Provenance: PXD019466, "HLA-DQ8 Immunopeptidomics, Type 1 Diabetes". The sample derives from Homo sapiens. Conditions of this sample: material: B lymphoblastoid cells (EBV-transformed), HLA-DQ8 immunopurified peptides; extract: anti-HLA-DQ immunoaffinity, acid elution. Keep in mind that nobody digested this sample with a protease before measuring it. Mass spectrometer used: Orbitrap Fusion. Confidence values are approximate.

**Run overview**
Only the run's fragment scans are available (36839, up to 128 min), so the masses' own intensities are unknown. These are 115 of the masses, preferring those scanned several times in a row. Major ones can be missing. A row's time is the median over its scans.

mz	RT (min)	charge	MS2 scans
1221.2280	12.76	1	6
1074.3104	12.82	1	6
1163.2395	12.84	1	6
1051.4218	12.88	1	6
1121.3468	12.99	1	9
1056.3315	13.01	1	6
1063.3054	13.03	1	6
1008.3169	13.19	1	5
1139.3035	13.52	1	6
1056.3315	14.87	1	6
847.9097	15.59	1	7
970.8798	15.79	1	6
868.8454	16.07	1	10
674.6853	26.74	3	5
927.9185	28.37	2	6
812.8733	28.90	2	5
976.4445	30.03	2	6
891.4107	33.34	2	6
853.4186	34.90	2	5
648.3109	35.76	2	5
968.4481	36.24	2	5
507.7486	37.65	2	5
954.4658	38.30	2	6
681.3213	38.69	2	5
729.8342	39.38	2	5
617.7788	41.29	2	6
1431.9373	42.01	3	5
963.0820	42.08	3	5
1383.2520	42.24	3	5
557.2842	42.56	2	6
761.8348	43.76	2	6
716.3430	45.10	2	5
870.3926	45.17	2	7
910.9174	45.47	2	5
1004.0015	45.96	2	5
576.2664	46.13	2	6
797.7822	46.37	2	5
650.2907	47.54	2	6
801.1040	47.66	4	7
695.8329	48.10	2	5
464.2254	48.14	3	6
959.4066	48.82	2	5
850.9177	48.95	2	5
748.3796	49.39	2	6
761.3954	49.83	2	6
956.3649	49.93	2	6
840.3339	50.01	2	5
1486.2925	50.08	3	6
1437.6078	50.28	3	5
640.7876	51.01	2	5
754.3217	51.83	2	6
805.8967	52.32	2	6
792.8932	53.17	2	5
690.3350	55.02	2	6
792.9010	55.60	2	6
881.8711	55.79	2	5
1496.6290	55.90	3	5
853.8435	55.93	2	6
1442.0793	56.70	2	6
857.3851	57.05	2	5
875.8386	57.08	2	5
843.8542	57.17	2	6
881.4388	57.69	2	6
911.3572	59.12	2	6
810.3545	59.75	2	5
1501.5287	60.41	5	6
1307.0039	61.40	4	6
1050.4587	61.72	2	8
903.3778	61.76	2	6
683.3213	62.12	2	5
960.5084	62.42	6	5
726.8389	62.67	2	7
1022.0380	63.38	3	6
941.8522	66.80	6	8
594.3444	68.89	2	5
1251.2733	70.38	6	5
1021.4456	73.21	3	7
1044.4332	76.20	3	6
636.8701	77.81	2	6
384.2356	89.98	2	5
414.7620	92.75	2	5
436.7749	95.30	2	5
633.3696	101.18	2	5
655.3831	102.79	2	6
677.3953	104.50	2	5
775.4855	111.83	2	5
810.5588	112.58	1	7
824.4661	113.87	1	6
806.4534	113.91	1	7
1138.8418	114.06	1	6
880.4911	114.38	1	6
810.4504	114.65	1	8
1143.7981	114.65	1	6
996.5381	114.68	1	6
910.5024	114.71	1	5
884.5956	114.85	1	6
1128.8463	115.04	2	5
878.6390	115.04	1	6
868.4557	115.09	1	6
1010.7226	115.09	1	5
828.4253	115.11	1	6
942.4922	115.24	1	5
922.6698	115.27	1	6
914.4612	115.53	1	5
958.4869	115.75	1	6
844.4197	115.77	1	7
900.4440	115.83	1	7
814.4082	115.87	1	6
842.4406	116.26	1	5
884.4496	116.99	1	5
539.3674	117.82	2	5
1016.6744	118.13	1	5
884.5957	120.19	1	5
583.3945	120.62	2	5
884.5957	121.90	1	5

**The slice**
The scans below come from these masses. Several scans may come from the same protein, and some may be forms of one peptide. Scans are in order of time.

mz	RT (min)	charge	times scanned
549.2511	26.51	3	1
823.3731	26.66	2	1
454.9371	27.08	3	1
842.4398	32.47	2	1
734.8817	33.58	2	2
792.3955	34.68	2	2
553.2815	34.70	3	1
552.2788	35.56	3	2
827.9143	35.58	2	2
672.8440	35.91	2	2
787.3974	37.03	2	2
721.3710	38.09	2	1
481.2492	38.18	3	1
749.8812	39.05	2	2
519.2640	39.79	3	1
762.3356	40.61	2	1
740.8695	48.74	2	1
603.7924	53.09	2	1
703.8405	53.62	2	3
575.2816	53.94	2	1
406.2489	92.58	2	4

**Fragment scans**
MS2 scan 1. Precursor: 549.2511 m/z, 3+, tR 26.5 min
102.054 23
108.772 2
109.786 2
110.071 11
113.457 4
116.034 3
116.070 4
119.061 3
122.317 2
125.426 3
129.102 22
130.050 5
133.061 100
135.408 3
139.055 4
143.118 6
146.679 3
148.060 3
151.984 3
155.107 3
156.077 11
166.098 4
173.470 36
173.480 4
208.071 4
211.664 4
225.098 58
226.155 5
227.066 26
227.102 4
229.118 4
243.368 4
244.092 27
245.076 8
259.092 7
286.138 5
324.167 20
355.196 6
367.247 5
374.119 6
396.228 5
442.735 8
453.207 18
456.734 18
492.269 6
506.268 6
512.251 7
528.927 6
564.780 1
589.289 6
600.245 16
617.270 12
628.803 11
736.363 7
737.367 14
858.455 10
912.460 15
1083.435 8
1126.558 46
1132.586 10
Peak assignments:
- 102.054: immonium E
- 110.071: immonium H
- 116.034: y1-NH3
- 133.061: y1
- 225.098: b2
- 229.118: internal-VE
- 244.092: y2-H2O
- 245.076: y2-NH3
- 259.092: internal-EE
- 286.138: internal-AVD
- 324.167: b3
- 374.119: y3-NH3
- 453.207: b4
- 456.734: b8²⁺
- 506.268: b9²⁺
- 600.245: b5
- 912.460: b8
- 1126.558: b10
Best candidate: SHVEM(ox)KLAVDEEEN
Match probability: 0.99
Source protein: Transferrin receptor protein 1 (TFRC, P02786)

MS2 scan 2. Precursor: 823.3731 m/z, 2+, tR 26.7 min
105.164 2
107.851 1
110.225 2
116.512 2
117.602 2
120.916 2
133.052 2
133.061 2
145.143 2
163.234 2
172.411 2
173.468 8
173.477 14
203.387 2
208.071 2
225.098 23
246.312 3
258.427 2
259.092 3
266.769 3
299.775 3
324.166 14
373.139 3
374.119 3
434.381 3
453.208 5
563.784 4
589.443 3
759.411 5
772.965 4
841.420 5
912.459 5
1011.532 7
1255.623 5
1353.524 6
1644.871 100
Same neutral mass as scan 1, at another charge and at about the same time. The peaks in common include that scan's b2, b3, b4, b8 and y1.
Peak assignments:
- 133.061: y1
- 225.098: b2
- 324.166: b3
- 373.139: y3-H2O
- 374.119: y3-NH3
- 453.208: b4
- 563.784: b10²⁺
- 841.420: b7
- 912.459: b8
- 1011.532: b9
Best candidate: SHVEM(ox)KLAVDEEEN
Match probability: 0.99
Source protein: Transferrin receptor protein 1 (TFRC, P02786)

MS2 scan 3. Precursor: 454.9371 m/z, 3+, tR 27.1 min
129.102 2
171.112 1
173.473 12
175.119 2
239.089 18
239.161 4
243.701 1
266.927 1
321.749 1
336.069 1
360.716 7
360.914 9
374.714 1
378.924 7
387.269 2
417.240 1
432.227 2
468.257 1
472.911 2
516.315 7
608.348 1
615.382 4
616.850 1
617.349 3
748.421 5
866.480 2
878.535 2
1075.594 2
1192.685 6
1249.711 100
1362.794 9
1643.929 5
Peak assignments:
- 171.112: b2
- 175.119: y1
- 374.714: b8²⁺
- 387.269: y3
- 417.240: y12³⁺
- 516.315: y4
- 615.382: y5
- 616.850: y12-NH3²⁺
- 748.421: b8
- 866.480: y8
- 1192.685: y11
- 1249.711: y12
- 1362.794: p
Best candidate: IGAVRGGHVEIVR
Match probability: 0.99
Source protein: Kinase D-interacting substrate of 220 kDa (KIDINS220, Q9ULH0)

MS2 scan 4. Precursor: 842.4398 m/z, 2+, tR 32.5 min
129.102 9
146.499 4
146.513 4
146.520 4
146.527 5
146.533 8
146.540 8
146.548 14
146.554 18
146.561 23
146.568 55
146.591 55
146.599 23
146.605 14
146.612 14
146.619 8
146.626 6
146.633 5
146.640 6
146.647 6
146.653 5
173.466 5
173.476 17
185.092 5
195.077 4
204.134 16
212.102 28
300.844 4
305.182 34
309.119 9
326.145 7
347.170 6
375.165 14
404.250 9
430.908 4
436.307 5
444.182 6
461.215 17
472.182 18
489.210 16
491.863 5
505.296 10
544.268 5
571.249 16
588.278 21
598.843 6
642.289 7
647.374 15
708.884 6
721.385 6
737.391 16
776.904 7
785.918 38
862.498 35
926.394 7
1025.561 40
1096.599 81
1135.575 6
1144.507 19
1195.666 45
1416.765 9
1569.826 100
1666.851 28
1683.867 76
Peak assignments:
- 129.102: y1-H2O
- 195.077: b2-NH3
- 204.134: y2
- 212.102: b2
- 305.182: y3
- 309.119: b4-NH3
- 326.145: b4
- 375.165: internal-PGGY
- 404.250: y4
- 461.215: a5
- 472.182: b5-NH3
- 489.210: b5
- 505.296: y5
- 571.249: b6-NH3
- 588.278: b6
- 642.289: b7-NH3
- 647.374: y7
- 776.904: y16-NH3²⁺
- 862.498: y9
- 1025.561: y10
- 1096.599: y11
- 1195.666: y12
- 1569.826: y16
- 1683.867: p
Best candidate: NPGGYVAYSKAATVTGK
Match probability: 0.99
Source protein: Transferrin receptor protein 1 (TFRC, P02786)

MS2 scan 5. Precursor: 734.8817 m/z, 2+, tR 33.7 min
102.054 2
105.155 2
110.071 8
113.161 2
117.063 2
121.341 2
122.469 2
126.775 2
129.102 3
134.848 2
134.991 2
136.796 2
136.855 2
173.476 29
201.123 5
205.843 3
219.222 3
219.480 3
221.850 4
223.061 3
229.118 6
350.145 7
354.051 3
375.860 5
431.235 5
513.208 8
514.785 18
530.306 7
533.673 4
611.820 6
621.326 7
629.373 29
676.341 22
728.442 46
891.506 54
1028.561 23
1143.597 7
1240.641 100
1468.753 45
Peak assignments:
- 102.054: immonium E
- 110.071: immonium H
- 201.123: a2
- 229.118: b2
- 350.145: internal-PDH
- 431.235: y4
- 513.208: internal-PDHY
- 514.785: y9²⁺
- 530.306: y5
- 611.820: y11-H2O²⁺
- 629.373: y6
- 676.341: y12-H2O²⁺
- 728.442: y7
- 891.506: y8
- 1028.561: y9
- 1143.597: y10
- 1240.641: y11
- 1468.753: p
Best candidate: VEPDHYVVVGAQR
Match probability: 0.99
Source protein: Transferrin receptor protein 1 (TFRC, P02786)

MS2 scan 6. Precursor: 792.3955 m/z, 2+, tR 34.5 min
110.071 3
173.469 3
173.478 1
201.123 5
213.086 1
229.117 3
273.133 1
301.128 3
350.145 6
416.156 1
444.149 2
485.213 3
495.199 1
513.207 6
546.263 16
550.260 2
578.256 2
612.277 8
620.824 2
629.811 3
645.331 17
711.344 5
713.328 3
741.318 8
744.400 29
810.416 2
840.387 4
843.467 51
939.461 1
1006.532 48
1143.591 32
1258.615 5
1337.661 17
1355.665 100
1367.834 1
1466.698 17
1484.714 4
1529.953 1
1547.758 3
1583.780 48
Compared with scan 5, the neutral mass is about 115.03 Da heavier. The peaks in common include scan 5's b2. Moved by the same mass: that scan's y4 to 546.263 (y5 here), y5 to 645.331 (y6 here), y6 to 744.400 (y7 here), y7 to 843.467 (y8 here), y8 to 1006.532 (y9 here).
Peak assignments:
- 110.071: immonium H
- 201.123: a2
- 213.086: internal-PD
- 229.117: b2
- 273.133: internal-HY-CO
- 301.128: internal-HY
- 350.145: internal-PDH
- 416.156: internal-DHY
- 513.207: internal-PDHY
- 546.263: y5
- 550.260: a5
- 578.256: b5
- 612.277: internal-PDHYV
- 629.811: y11²⁺
- 645.331: y6
- 711.344: internal-PDHYVV
- 713.328: a6
- 741.318: b6
- 744.400: y7
- 840.387: b7
- 843.467: y8
- 939.461: b8
- 1006.532: y9
- 1143.591: y10
- 1258.615: y11
- 1337.661: y12-H2O
- 1355.665: y12
- 1466.698: y13-H2O
- 1484.714: y13
- 1583.780: p
Best candidate: VEPDHYVVVGAQRD
Match probability: 0.99
Source protein: Transferrin receptor protein 1 (TFRC, P02786)

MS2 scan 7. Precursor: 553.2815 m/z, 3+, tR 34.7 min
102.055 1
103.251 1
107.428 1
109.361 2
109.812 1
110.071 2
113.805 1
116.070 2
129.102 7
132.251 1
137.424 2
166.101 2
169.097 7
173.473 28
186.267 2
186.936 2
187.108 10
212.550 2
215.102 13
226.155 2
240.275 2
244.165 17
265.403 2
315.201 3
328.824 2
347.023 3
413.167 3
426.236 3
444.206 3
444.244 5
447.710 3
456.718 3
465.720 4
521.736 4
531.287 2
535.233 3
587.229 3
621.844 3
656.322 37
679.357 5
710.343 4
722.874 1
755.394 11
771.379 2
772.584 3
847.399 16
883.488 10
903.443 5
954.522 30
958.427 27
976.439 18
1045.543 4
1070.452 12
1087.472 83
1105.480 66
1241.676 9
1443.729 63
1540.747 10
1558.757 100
Peak assignments:
- 102.055: immonium E
- 129.102: y1-H2O
- 169.097: internal-AP
- 187.108: a2
- 215.102: b2
- 226.155: y2-H2O
- 244.165: y2
- 315.201: y3
- 413.167: internal-PDEA
- 426.236: y4-H2O
- 444.244: y4
- 656.322: y6
- 755.394: y7
- 883.488: y8
- 903.443: b9
- 954.522: y9
- 1241.676: y12
- 1443.729: y14
- 1540.747: y15-H2O
- 1558.757: y15
Best candidate: VDSDSSLAKVPDEAPK
Match probability: 0.99
Source protein: Metalloreductase STEAP3 (STEAP3, Q658P3)

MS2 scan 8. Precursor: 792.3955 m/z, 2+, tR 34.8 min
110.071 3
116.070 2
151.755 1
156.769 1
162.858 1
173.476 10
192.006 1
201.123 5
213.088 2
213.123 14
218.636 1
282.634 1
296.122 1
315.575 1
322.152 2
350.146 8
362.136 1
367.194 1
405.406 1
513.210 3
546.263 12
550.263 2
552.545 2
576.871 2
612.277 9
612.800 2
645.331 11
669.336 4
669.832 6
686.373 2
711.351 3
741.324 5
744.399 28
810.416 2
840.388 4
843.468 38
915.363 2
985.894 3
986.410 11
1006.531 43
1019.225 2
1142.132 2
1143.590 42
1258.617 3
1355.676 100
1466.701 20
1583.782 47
Same precursor as scan 6 and at about the same time. The peaks in common include that scan's y5, y6, y7, y8, y9, y10, y11 and y12.
Peak assignments:
- 110.071: immonium H
- 201.123: a2
- 213.088: internal-PD
- 350.146: internal-PDH
- 513.210: internal-PDHY
- 546.263: y5
- 612.277: internal-PDHYV
- 645.331: y6
- 669.336: y12-H2O²⁺
- 711.351: internal-PDHYVV
- 741.324: b6
- 744.399: y7
- 840.388: b7
- 843.468: y8
- 1006.531: y9
- 1143.590: y10
- 1258.617: y11
- 1355.676: y12
- 1466.701: y13-H2O
- 1583.782: p
Best candidate: VEPDHYVVVGAQRD
Match probability: 0.99
Source protein: Transferrin receptor protein 1 (TFRC, P02786)

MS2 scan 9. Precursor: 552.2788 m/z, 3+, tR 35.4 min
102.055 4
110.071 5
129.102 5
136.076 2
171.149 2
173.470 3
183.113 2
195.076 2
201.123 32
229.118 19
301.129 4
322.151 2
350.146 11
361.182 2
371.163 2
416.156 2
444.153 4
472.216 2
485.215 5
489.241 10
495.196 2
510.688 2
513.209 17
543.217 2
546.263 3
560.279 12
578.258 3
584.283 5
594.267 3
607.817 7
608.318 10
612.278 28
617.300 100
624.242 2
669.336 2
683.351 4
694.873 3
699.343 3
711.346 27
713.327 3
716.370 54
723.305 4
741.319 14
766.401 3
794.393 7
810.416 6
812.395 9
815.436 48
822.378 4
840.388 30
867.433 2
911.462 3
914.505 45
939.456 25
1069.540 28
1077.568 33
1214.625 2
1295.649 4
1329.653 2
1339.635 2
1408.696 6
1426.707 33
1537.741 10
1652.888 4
Against scan 6, the neutral mass is about 71.04 Da heavier. Recurring here: scan 6's b2, b5, b6, b7 and b8. Moved by the same mass: scan 6's y5 to 617.300 (y6 here), y6 to 716.370 (y7 here), y7 to 815.436 (y8 here), y8 to 914.505 (y9 here), y9 to 1077.568 (y10 here).
Peak assignments:
- 102.055: immonium E
- 110.071: immonium H
- 136.076: immonium Y
- 201.123: a2
- 229.118: b2
- 301.129: internal-HY
- 350.146: internal-PDH
- 361.182: y3
- 371.163: b6²⁺
- 416.156: internal-DHY
- 472.216: y4-NH3
- 489.241: y4
- 513.209: internal-PDHY
- 560.279: y5
- 578.258: b5
- 607.817: y11²⁺
- 608.318: y11²⁺ M+1
- 612.278: internal-PDHYV
- 617.300: y6
- 699.343: y7-NH3
- 711.346: internal-PDHYVV
- 713.327: a6
- 716.370: y7
- 723.305: b6-H2O
- 741.319: b6
- 812.395: a7
- 815.436: y8
- 822.378: b7-H2O
- 840.388: b7
- 911.462: a8
- 914.505: y9
- 939.456: b8
- 1077.568: y10
- 1214.625: y11
- 1329.653: y12
- 1408.696: y13-H2O
- 1426.707: y13
- 1537.741: y14-H2O
Best candidate: VEPDHYVVVGAQRDA
Match probability: 0.99
Source protein: Transferrin receptor protein 1 (TFRC, P02786)

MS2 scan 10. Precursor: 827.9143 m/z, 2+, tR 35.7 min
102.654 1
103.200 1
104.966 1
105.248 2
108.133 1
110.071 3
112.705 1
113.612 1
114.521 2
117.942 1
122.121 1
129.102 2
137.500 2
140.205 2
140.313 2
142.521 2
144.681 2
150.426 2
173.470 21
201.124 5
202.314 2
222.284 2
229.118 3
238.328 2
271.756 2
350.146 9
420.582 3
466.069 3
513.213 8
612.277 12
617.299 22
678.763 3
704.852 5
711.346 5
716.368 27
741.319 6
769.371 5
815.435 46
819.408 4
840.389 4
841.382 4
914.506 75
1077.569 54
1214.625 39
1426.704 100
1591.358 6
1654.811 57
Same neutral mass as scan 9, at another charge and at about the same time. The peaks in common include that scan's b7, y6, y7, y8, y9, y10, y11 and y13.
Peak assignments:
- 110.071: immonium H
- 201.124: a2
- 229.118: b2
- 350.146: internal-PDH
- 612.277: internal-PDHYV
- 617.299: y6
- 704.852: y13-H2O²⁺
- 711.346: internal-PDHYVV
- 716.368: y7
- 741.319: b6
- 769.371: y14-H2O²⁺
- 815.435: y8
- 840.389: b7
- 914.506: y9
- 1077.569: y10
- 1214.625: y11
- 1426.704: y13
- 1654.811: p
Best candidate: VEPDHYVVVGAQRDA
Match probability: 0.99
Source protein: Transferrin receptor protein 1 (TFRC, P02786)

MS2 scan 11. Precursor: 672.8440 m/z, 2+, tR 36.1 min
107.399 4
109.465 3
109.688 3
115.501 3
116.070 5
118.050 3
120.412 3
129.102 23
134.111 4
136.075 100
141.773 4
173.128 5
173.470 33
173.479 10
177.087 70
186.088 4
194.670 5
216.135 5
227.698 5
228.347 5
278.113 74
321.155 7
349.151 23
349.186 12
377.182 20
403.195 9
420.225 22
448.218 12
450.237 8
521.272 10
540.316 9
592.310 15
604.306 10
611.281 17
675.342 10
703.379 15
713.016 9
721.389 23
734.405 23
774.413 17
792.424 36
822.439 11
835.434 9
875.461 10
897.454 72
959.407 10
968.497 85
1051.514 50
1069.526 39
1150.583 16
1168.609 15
Peak assignments:
- 136.075: immonium Y
- 177.087: y2
- 216.135: internal-SK
- 278.113: b3
- 349.186: a4
- 377.182: b4
- 420.225: a5
- 448.218: b5
- 450.237: internal-AYSK
- 611.281: b6
- 734.405: y8
- 897.454: b9
- 968.497: b10
- 1051.514: b11-H2O
- 1069.526: b11
- 1150.583: b12-H2O
- 1168.609: b12
Best candidate: GGYVAYSKAATVTG
Match probability: 0.99
Source protein: Transferrin receptor protein 1 (TFRC, P02786)

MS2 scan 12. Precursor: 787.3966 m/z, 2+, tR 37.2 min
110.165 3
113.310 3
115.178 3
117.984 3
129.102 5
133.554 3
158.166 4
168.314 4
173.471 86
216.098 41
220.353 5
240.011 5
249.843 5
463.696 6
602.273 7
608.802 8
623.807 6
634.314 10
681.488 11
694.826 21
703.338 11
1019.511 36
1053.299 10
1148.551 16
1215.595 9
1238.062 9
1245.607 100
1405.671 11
Peak assignments:
- 216.098: b2
- 634.314: y6
- 1019.511: y11
- 1148.551: y12
- 1245.607: y13
Best candidate: SQLPEGASAVGESSVR
Match probability: 0.90
Source protein: Charged multivesicular body protein 1a (CHMP1A, Q9HD42)

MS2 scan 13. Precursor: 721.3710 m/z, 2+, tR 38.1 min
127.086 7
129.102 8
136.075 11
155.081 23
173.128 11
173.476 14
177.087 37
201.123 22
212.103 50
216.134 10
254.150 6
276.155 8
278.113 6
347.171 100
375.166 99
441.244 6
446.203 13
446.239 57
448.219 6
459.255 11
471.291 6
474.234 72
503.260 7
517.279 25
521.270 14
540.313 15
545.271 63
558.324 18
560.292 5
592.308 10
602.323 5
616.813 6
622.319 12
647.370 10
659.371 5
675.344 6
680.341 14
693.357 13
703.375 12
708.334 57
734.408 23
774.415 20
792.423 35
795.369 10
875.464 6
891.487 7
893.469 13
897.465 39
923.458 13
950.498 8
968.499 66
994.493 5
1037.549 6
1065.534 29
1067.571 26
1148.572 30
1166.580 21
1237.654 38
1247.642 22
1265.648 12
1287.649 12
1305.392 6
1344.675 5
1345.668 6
Relative to scan 11, the neutral mass is about 97.05 Da heavier. Shared peaks include that scan's y2 and y8. Moved by the same mass: that scan's b3 to 375.166 (b4 here), b4 to 474.234 (b5 here), b5 to 545.271 (b6 here), b6 to 708.334 (b7 here), b9 to 994.493 (b10 here).
Peak assignments:
- 127.086: a2
- 136.075: immonium Y
- 155.081: b2
- 173.128: internal-TV-CO
- 177.087: y2
- 201.123: internal-TV
- 212.103: b3
- 216.134: internal-SK
- 276.155: y3
- 278.113: internal-GGY
- 347.171: a4
- 375.166: b4
- 446.239: a5
- 474.234: b5
- 517.279: a6
- 545.271: b6
- 647.370: y7
- 675.344: b14-NH3²⁺
- 680.341: a7
- 708.334: b7
- 734.408: y8
- 795.369: b8
- 897.465: y9
- 923.458: b9
- 950.498: y10-H2O
- 968.499: y10
- 994.493: b10
- 1065.534: b11
- 1067.571: y11
- 1148.572: b12-H2O
- 1166.580: b12
- 1237.654: a13
- 1247.642: b13-H2O
- 1265.648: b13
- 1287.649: y13
- 1344.675: y14
- 1345.668: y14 M+1
Best candidate: PGGYVAYSKAATVTG
Match probability: 0.99
Source protein: Transferrin receptor protein 1 (TFRC, P02786)

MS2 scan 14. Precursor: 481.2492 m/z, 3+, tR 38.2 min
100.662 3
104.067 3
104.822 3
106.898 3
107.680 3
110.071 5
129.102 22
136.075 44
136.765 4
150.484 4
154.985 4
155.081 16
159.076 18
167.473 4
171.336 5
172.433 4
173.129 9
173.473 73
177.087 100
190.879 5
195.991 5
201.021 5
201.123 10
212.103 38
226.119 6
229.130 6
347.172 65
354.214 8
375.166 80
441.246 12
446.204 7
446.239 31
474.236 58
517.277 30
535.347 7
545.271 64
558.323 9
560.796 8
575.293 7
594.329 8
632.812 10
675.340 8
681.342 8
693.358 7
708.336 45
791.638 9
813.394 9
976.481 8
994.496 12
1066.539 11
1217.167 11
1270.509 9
The same neutral mass as scan 13, at another charge and at about the same time. The peaks in common include that scan's b2, b3, b4, b5, b6, b7, b10 and y2.
Peak assignments:
- 136.075: immonium Y
- 155.081: b2
- 159.076: y2-H2O
- 173.129: internal-TV-CO
- 177.087: y2
- 201.123: internal-TV
- 212.103: b3
- 347.172: a4
- 375.166: b4
- 446.239: a5
- 474.236: b5
- 517.277: a6
- 545.271: b6
- 675.340: b14-NH3²⁺
- 708.336: b7
- 976.481: b10-H2O
- 994.496: b10
Best candidate: PGGYVAYSKAATVTG
Match probability: 0.99
Source protein: Transferrin receptor protein 1 (TFRC, P02786)

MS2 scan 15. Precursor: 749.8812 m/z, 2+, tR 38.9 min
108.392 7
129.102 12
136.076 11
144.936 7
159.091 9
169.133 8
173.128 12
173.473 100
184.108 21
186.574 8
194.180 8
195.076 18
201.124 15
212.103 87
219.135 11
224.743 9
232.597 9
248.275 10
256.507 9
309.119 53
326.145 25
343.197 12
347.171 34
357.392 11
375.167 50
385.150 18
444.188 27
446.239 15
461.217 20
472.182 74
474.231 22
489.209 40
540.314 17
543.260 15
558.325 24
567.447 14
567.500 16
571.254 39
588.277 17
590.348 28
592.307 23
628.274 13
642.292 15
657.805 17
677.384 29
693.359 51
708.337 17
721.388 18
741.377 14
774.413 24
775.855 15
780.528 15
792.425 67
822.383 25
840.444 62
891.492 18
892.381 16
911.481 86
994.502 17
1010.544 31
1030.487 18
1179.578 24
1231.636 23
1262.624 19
Against scan 4, this peptide measures about 185.12 Da lighter. Recurring here: scan 4's b2, b4, b5 and b6. Shifted by that mass: scan 4's y4 to 219.135 (y2 here), y9 to 677.384 (y7 here), y10 to 840.444 (y8 here), y11 to 911.481 (y9 here), y12 to 1010.544 (y10 here).
Peak assignments:
- 136.076: immonium Y
- 184.108: a2
- 195.076: b2-NH3
- 201.124: y2-H2O
- 212.103: b2
- 219.135: y2
- 309.119: b4-NH3
- 326.145: b4
- 343.197: internal-AATV
- 375.167: internal-PGGY
- 461.217: a5
- 472.182: b5-NH3
- 474.231: internal-PGGYV
- 489.209: b5
- 571.254: b6-NH3
- 588.277: b6
- 590.348: y6
- 642.292: b7-NH3
- 677.384: y7
- 822.383: b8
- 840.444: y8
- 892.381: b9-NH3
- 911.481: y9
- 1010.544: y10
- 1179.578: b12
- 1262.624: b13-H2O
Best candidate: NPGGYVAYSKAATVT
Match probability: 0.99
Source protein: Transferrin receptor protein 1 (TFRC, P02786)

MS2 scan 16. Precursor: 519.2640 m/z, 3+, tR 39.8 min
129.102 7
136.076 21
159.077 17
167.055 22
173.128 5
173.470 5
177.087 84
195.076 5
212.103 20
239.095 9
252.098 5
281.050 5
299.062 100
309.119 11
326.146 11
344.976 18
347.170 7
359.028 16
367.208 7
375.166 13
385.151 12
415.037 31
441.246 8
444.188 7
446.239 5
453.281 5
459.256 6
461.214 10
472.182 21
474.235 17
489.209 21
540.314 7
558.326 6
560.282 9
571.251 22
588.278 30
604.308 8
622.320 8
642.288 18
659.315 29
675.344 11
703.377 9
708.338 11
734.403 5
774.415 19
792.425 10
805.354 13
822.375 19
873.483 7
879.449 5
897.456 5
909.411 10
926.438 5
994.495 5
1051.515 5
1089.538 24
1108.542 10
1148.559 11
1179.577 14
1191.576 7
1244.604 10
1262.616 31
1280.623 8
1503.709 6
Relative to scan 15, the neutral mass is about 57.02 Da heavier. The peaks in common include that scan's b2, b4, b5, b6, b8 and b12. Moved by the same mass: that scan's y7 to 734.403 (y8 here).
Peak assignments:
- 136.076: immonium Y
- 159.077: y2-H2O
- 177.087: y2
- 195.076: b2-NH3
- 212.103: b2
- 252.098: b3-NH3
- 309.119: b4-NH3
- 326.146: b4
- 375.166: internal-PGGY
- 461.214: a5
- 472.182: b5-NH3
- 474.235: internal-PGGYV
- 489.209: b5
- 560.282: a6
- 571.251: b6-NH3
- 588.278: b6
- 642.288: b7-NH3
- 659.315: b7
- 734.403: y8
- 805.354: b8-NH3
- 822.375: b8
- 879.449: y9-H2O
- 909.411: b9
- 1108.542: b11
- 1179.577: b12
- 1262.616: b13-H2O
- 1280.623: b13
Best candidate: NPGGYVAYSKAATVTG
Match probability: 0.99
Source protein: Transferrin receptor protein 1 (TFRC, P02786)

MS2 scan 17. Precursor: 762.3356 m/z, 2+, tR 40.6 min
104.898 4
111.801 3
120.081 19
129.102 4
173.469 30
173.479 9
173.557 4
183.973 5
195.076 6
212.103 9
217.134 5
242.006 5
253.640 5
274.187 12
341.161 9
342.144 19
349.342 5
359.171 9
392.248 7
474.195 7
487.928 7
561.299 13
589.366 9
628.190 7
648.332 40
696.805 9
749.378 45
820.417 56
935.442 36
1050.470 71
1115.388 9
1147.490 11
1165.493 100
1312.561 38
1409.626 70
Peak assignments:
- 120.081: immonium F
- 195.076: b2-NH3
- 212.103: b2
- 274.187: y2
- 341.161: b3-H2O
- 342.144: b3-NH3
- 359.171: b3
- 474.195: b4
- 561.299: y5
- 648.332: y6
- 696.805: y13-NH3²⁺
- 749.378: y7
- 820.417: y8
- 935.442: y9
- 1050.470: y10
- 1147.490: y11-H2O
- 1165.493: y11
- 1312.561: y12
- 1409.626: y13
Best candidate: NPFDDDATSGTEVR
Match probability: 0.99
Source protein: Protein kinase C and casein kinase substrate in neurons protein 2 (PACSIN2, Q9UNF0)

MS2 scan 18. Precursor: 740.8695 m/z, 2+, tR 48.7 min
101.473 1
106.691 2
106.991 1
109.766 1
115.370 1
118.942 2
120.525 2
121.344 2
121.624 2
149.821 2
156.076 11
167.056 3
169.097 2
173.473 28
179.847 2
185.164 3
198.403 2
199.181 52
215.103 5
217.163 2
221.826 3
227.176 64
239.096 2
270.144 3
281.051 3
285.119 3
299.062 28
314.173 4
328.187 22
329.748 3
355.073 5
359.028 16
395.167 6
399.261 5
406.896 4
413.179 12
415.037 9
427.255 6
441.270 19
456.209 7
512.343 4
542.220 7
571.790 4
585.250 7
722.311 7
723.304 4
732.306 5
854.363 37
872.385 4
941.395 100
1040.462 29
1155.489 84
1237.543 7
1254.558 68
Peak assignments:
- 156.076: y1
- 199.181: a2
- 215.103: internal-VD
- 227.176: b2
- 285.119: y2
- 314.173: internal-VDV
- 328.187: internal-LVD
- 395.167: y3-H2O
- 413.179: y3
- 427.255: internal-LVDV
- 441.270: b4
- 456.209: internal-PTEQ
- 542.220: y4
- 585.250: internal-PTEQE
- 722.311: y6-H2O
- 854.363: y7
- 941.395: y8
- 1040.462: y9
- 1155.489: y10
- 1237.543: y11-NH3
- 1254.558: y11
Best candidate: ILVDVSNPTEQEH
Match probability: 0.99
Source protein: Metalloreductase STEAP3 (STEAP3, Q658P3)

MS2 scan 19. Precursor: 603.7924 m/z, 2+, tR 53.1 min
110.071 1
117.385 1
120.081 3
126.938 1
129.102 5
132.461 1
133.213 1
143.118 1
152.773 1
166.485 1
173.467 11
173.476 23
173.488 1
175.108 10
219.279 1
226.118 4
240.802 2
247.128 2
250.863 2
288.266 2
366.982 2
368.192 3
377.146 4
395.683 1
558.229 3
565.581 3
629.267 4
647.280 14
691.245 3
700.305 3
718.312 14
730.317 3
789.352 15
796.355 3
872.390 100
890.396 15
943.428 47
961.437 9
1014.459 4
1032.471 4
Peak assignments:
- 120.081: immonium F
- 175.108: y2
- 377.146: b4
- 558.229: b7-H2O
- 629.267: b8-H2O
- 647.280: b8
- 700.305: b9-H2O
- 718.312: b9
- 789.352: b10
- 872.390: b11-H2O
- 890.396: b11
- 943.428: b12-H2O
- 961.437: b12
- 1014.459: b13-H2O
- 1032.471: b13
Best candidate: FGGDGAAAAATAAVG
Match probability: 0.99
Source protein: Heterogeneous nuclear ribonucleoprotein D0 (HNRNPD, Q14103)

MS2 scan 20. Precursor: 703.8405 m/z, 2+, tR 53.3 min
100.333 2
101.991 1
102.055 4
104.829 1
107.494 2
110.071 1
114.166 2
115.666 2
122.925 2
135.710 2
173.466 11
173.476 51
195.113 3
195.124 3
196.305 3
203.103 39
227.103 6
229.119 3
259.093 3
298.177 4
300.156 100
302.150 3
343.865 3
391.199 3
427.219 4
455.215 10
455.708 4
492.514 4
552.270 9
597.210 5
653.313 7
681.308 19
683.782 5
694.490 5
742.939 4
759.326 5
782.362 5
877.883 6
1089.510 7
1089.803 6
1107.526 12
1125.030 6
Peak assignments:
- 102.055: a1
- 195.113: internal-PP
- 203.103: y2
- 227.103: b2
- 229.119: internal-EV
- 298.177: a3
- 300.156: y3
- 427.219: b4
- 455.215: internal-EPEV
- 552.270: internal-PEPEV
- 653.313: b6
- 681.308: internal-PEPEVE
- 1089.510: b10-H2O
- 1107.526: b10
Best candidate: EPVTPEPEVEPPS
Match probability: 0.85
Source protein: Thioredoxin domain-containing protein 5 (TXNDC5, Q8NBS9)

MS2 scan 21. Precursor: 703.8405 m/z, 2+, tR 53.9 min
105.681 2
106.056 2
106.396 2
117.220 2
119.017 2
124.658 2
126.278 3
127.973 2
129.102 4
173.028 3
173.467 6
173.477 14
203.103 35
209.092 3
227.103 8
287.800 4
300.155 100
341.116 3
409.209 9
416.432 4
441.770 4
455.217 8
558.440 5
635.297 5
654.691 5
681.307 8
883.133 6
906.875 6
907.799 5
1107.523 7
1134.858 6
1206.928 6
Same precursor as scan 20. Recurring here: that scan's b2, b10, y2 and y3.
Peak assignments:
- 203.103: y2
- 209.092: b2-H2O
- 227.103: b2
- 300.155: y3
- 409.209: b4-H2O
- 455.217: internal-EPEV
- 635.297: b6-H2O
- 681.307: internal-PEPEVE
- 1107.523: b10
Best candidate: EPVTPEPEVEPPS
Match probability: 0.80
Source protein: Thioredoxin domain-containing protein 5 (TXNDC5, Q8NBS9), if the peptide is right

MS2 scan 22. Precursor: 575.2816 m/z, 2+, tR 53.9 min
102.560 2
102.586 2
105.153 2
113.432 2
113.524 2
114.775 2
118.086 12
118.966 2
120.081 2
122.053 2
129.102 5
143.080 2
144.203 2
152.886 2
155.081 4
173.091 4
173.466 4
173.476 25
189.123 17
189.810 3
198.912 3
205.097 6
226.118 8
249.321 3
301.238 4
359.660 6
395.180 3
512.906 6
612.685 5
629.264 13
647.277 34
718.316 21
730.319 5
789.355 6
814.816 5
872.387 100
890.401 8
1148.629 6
Relative to scan 19, the neutral mass is about 57.02 Da lighter. The peaks in common include scan 19's b8, b9, b10 and b11. Moved by the same mass: scan 19's y2 to 118.086 (y1 here).
Peak assignments:
- 118.086: y1
- 120.081: immonium F
- 143.080: internal-AA
- 155.081: internal-AT-H2O
- 173.091: internal-AT
- 189.123: y2
- 205.097: b2
- 629.264: b8-H2O
- 647.277: b8
- 718.316: b9
- 789.355: b10
- 872.387: b11-H2O
- 890.401: b11
Best candidate: FGGDGAAAAATAAV
Match probability: 0.99
Source protein: Heterogeneous nuclear ribonucleoprotein D0 (HNRNPD, Q14103)

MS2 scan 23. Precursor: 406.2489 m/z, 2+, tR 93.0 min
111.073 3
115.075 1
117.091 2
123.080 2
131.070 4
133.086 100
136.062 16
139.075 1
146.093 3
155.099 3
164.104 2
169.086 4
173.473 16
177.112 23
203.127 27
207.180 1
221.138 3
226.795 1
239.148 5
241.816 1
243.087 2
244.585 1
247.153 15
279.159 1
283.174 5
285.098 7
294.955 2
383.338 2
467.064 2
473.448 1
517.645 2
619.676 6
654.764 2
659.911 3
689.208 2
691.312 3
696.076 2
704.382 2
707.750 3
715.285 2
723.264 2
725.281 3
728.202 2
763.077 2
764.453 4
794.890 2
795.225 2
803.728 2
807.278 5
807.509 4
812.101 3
Peak assignments: none made
Best candidate: no reliable match

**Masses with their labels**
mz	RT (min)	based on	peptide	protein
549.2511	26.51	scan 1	SHVEM(ox)KLAVDEEEN	TFRC
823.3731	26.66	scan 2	SHVEM(ox)KLAVDEEEN	TFRC
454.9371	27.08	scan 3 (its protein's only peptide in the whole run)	IGAVRGGHVEIVR	KIDINS220 (rests on one peptide)
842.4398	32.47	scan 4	NPGGYVAYSKAATVTGK	TFRC
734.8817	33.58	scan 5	VEPDHYVVVGAQR	TFRC
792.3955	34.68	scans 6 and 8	VEPDHYVVVGAQRD	TFRC
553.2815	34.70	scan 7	VDSDSSLAKVPDEAPK	STEAP3
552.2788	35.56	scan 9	VEPDHYVVVGAQRDA	TFRC
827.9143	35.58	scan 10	VEPDHYVVVGAQRDA	TFRC
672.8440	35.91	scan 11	GGYVAYSKAATVTG	TFRC
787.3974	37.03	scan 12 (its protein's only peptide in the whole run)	SQLPEGASAVGESSVR	CHMP1A (rests on one peptide)
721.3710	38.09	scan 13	PGGYVAYSKAATVTG	TFRC
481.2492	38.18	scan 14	PGGYVAYSKAATVTG	TFRC
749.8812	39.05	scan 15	NPGGYVAYSKAATVT	TFRC
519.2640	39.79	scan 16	NPGGYVAYSKAATVTG	TFRC
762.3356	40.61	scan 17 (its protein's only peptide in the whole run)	NPFDDDATSGTEVR	PACSIN2 (rests on one peptide)
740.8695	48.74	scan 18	ILVDVSNPTEQEH	STEAP3
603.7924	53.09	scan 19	FGGDGAAAAATAAVG	HNRNPD
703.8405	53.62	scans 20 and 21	EPVTPEPEVEPPS	TXNDC5
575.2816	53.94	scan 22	FGGDGAAAAATAAV	HNRNPD
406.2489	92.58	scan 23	likely an ethoxylated polymer, one of a series 44.026 Da apart in neutral mass	-

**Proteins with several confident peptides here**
- Scans 1, 2, 4, 5, 6, 8, 9, 10, 11, 13, 14, 15 and 16: 9 peptides of Transferrin receptor protein 1 (TFRC, P02786). These scans cover residues 34-47, 215-231 and 397-411 of its 760 residues.
- Scans 7 and 18: 2 peptides of Metalloreductase STEAP3 (STEAP3, Q658P3). These scans cover residues 15-30 and 110-122 of its 488 residues.
- Scans 19 and 22: 2 peptides of Heterogeneous nuclear ribonucleoprotein D0 (HNRNPD, Q14103). These scans cover residues 6-20 of its 355 residues.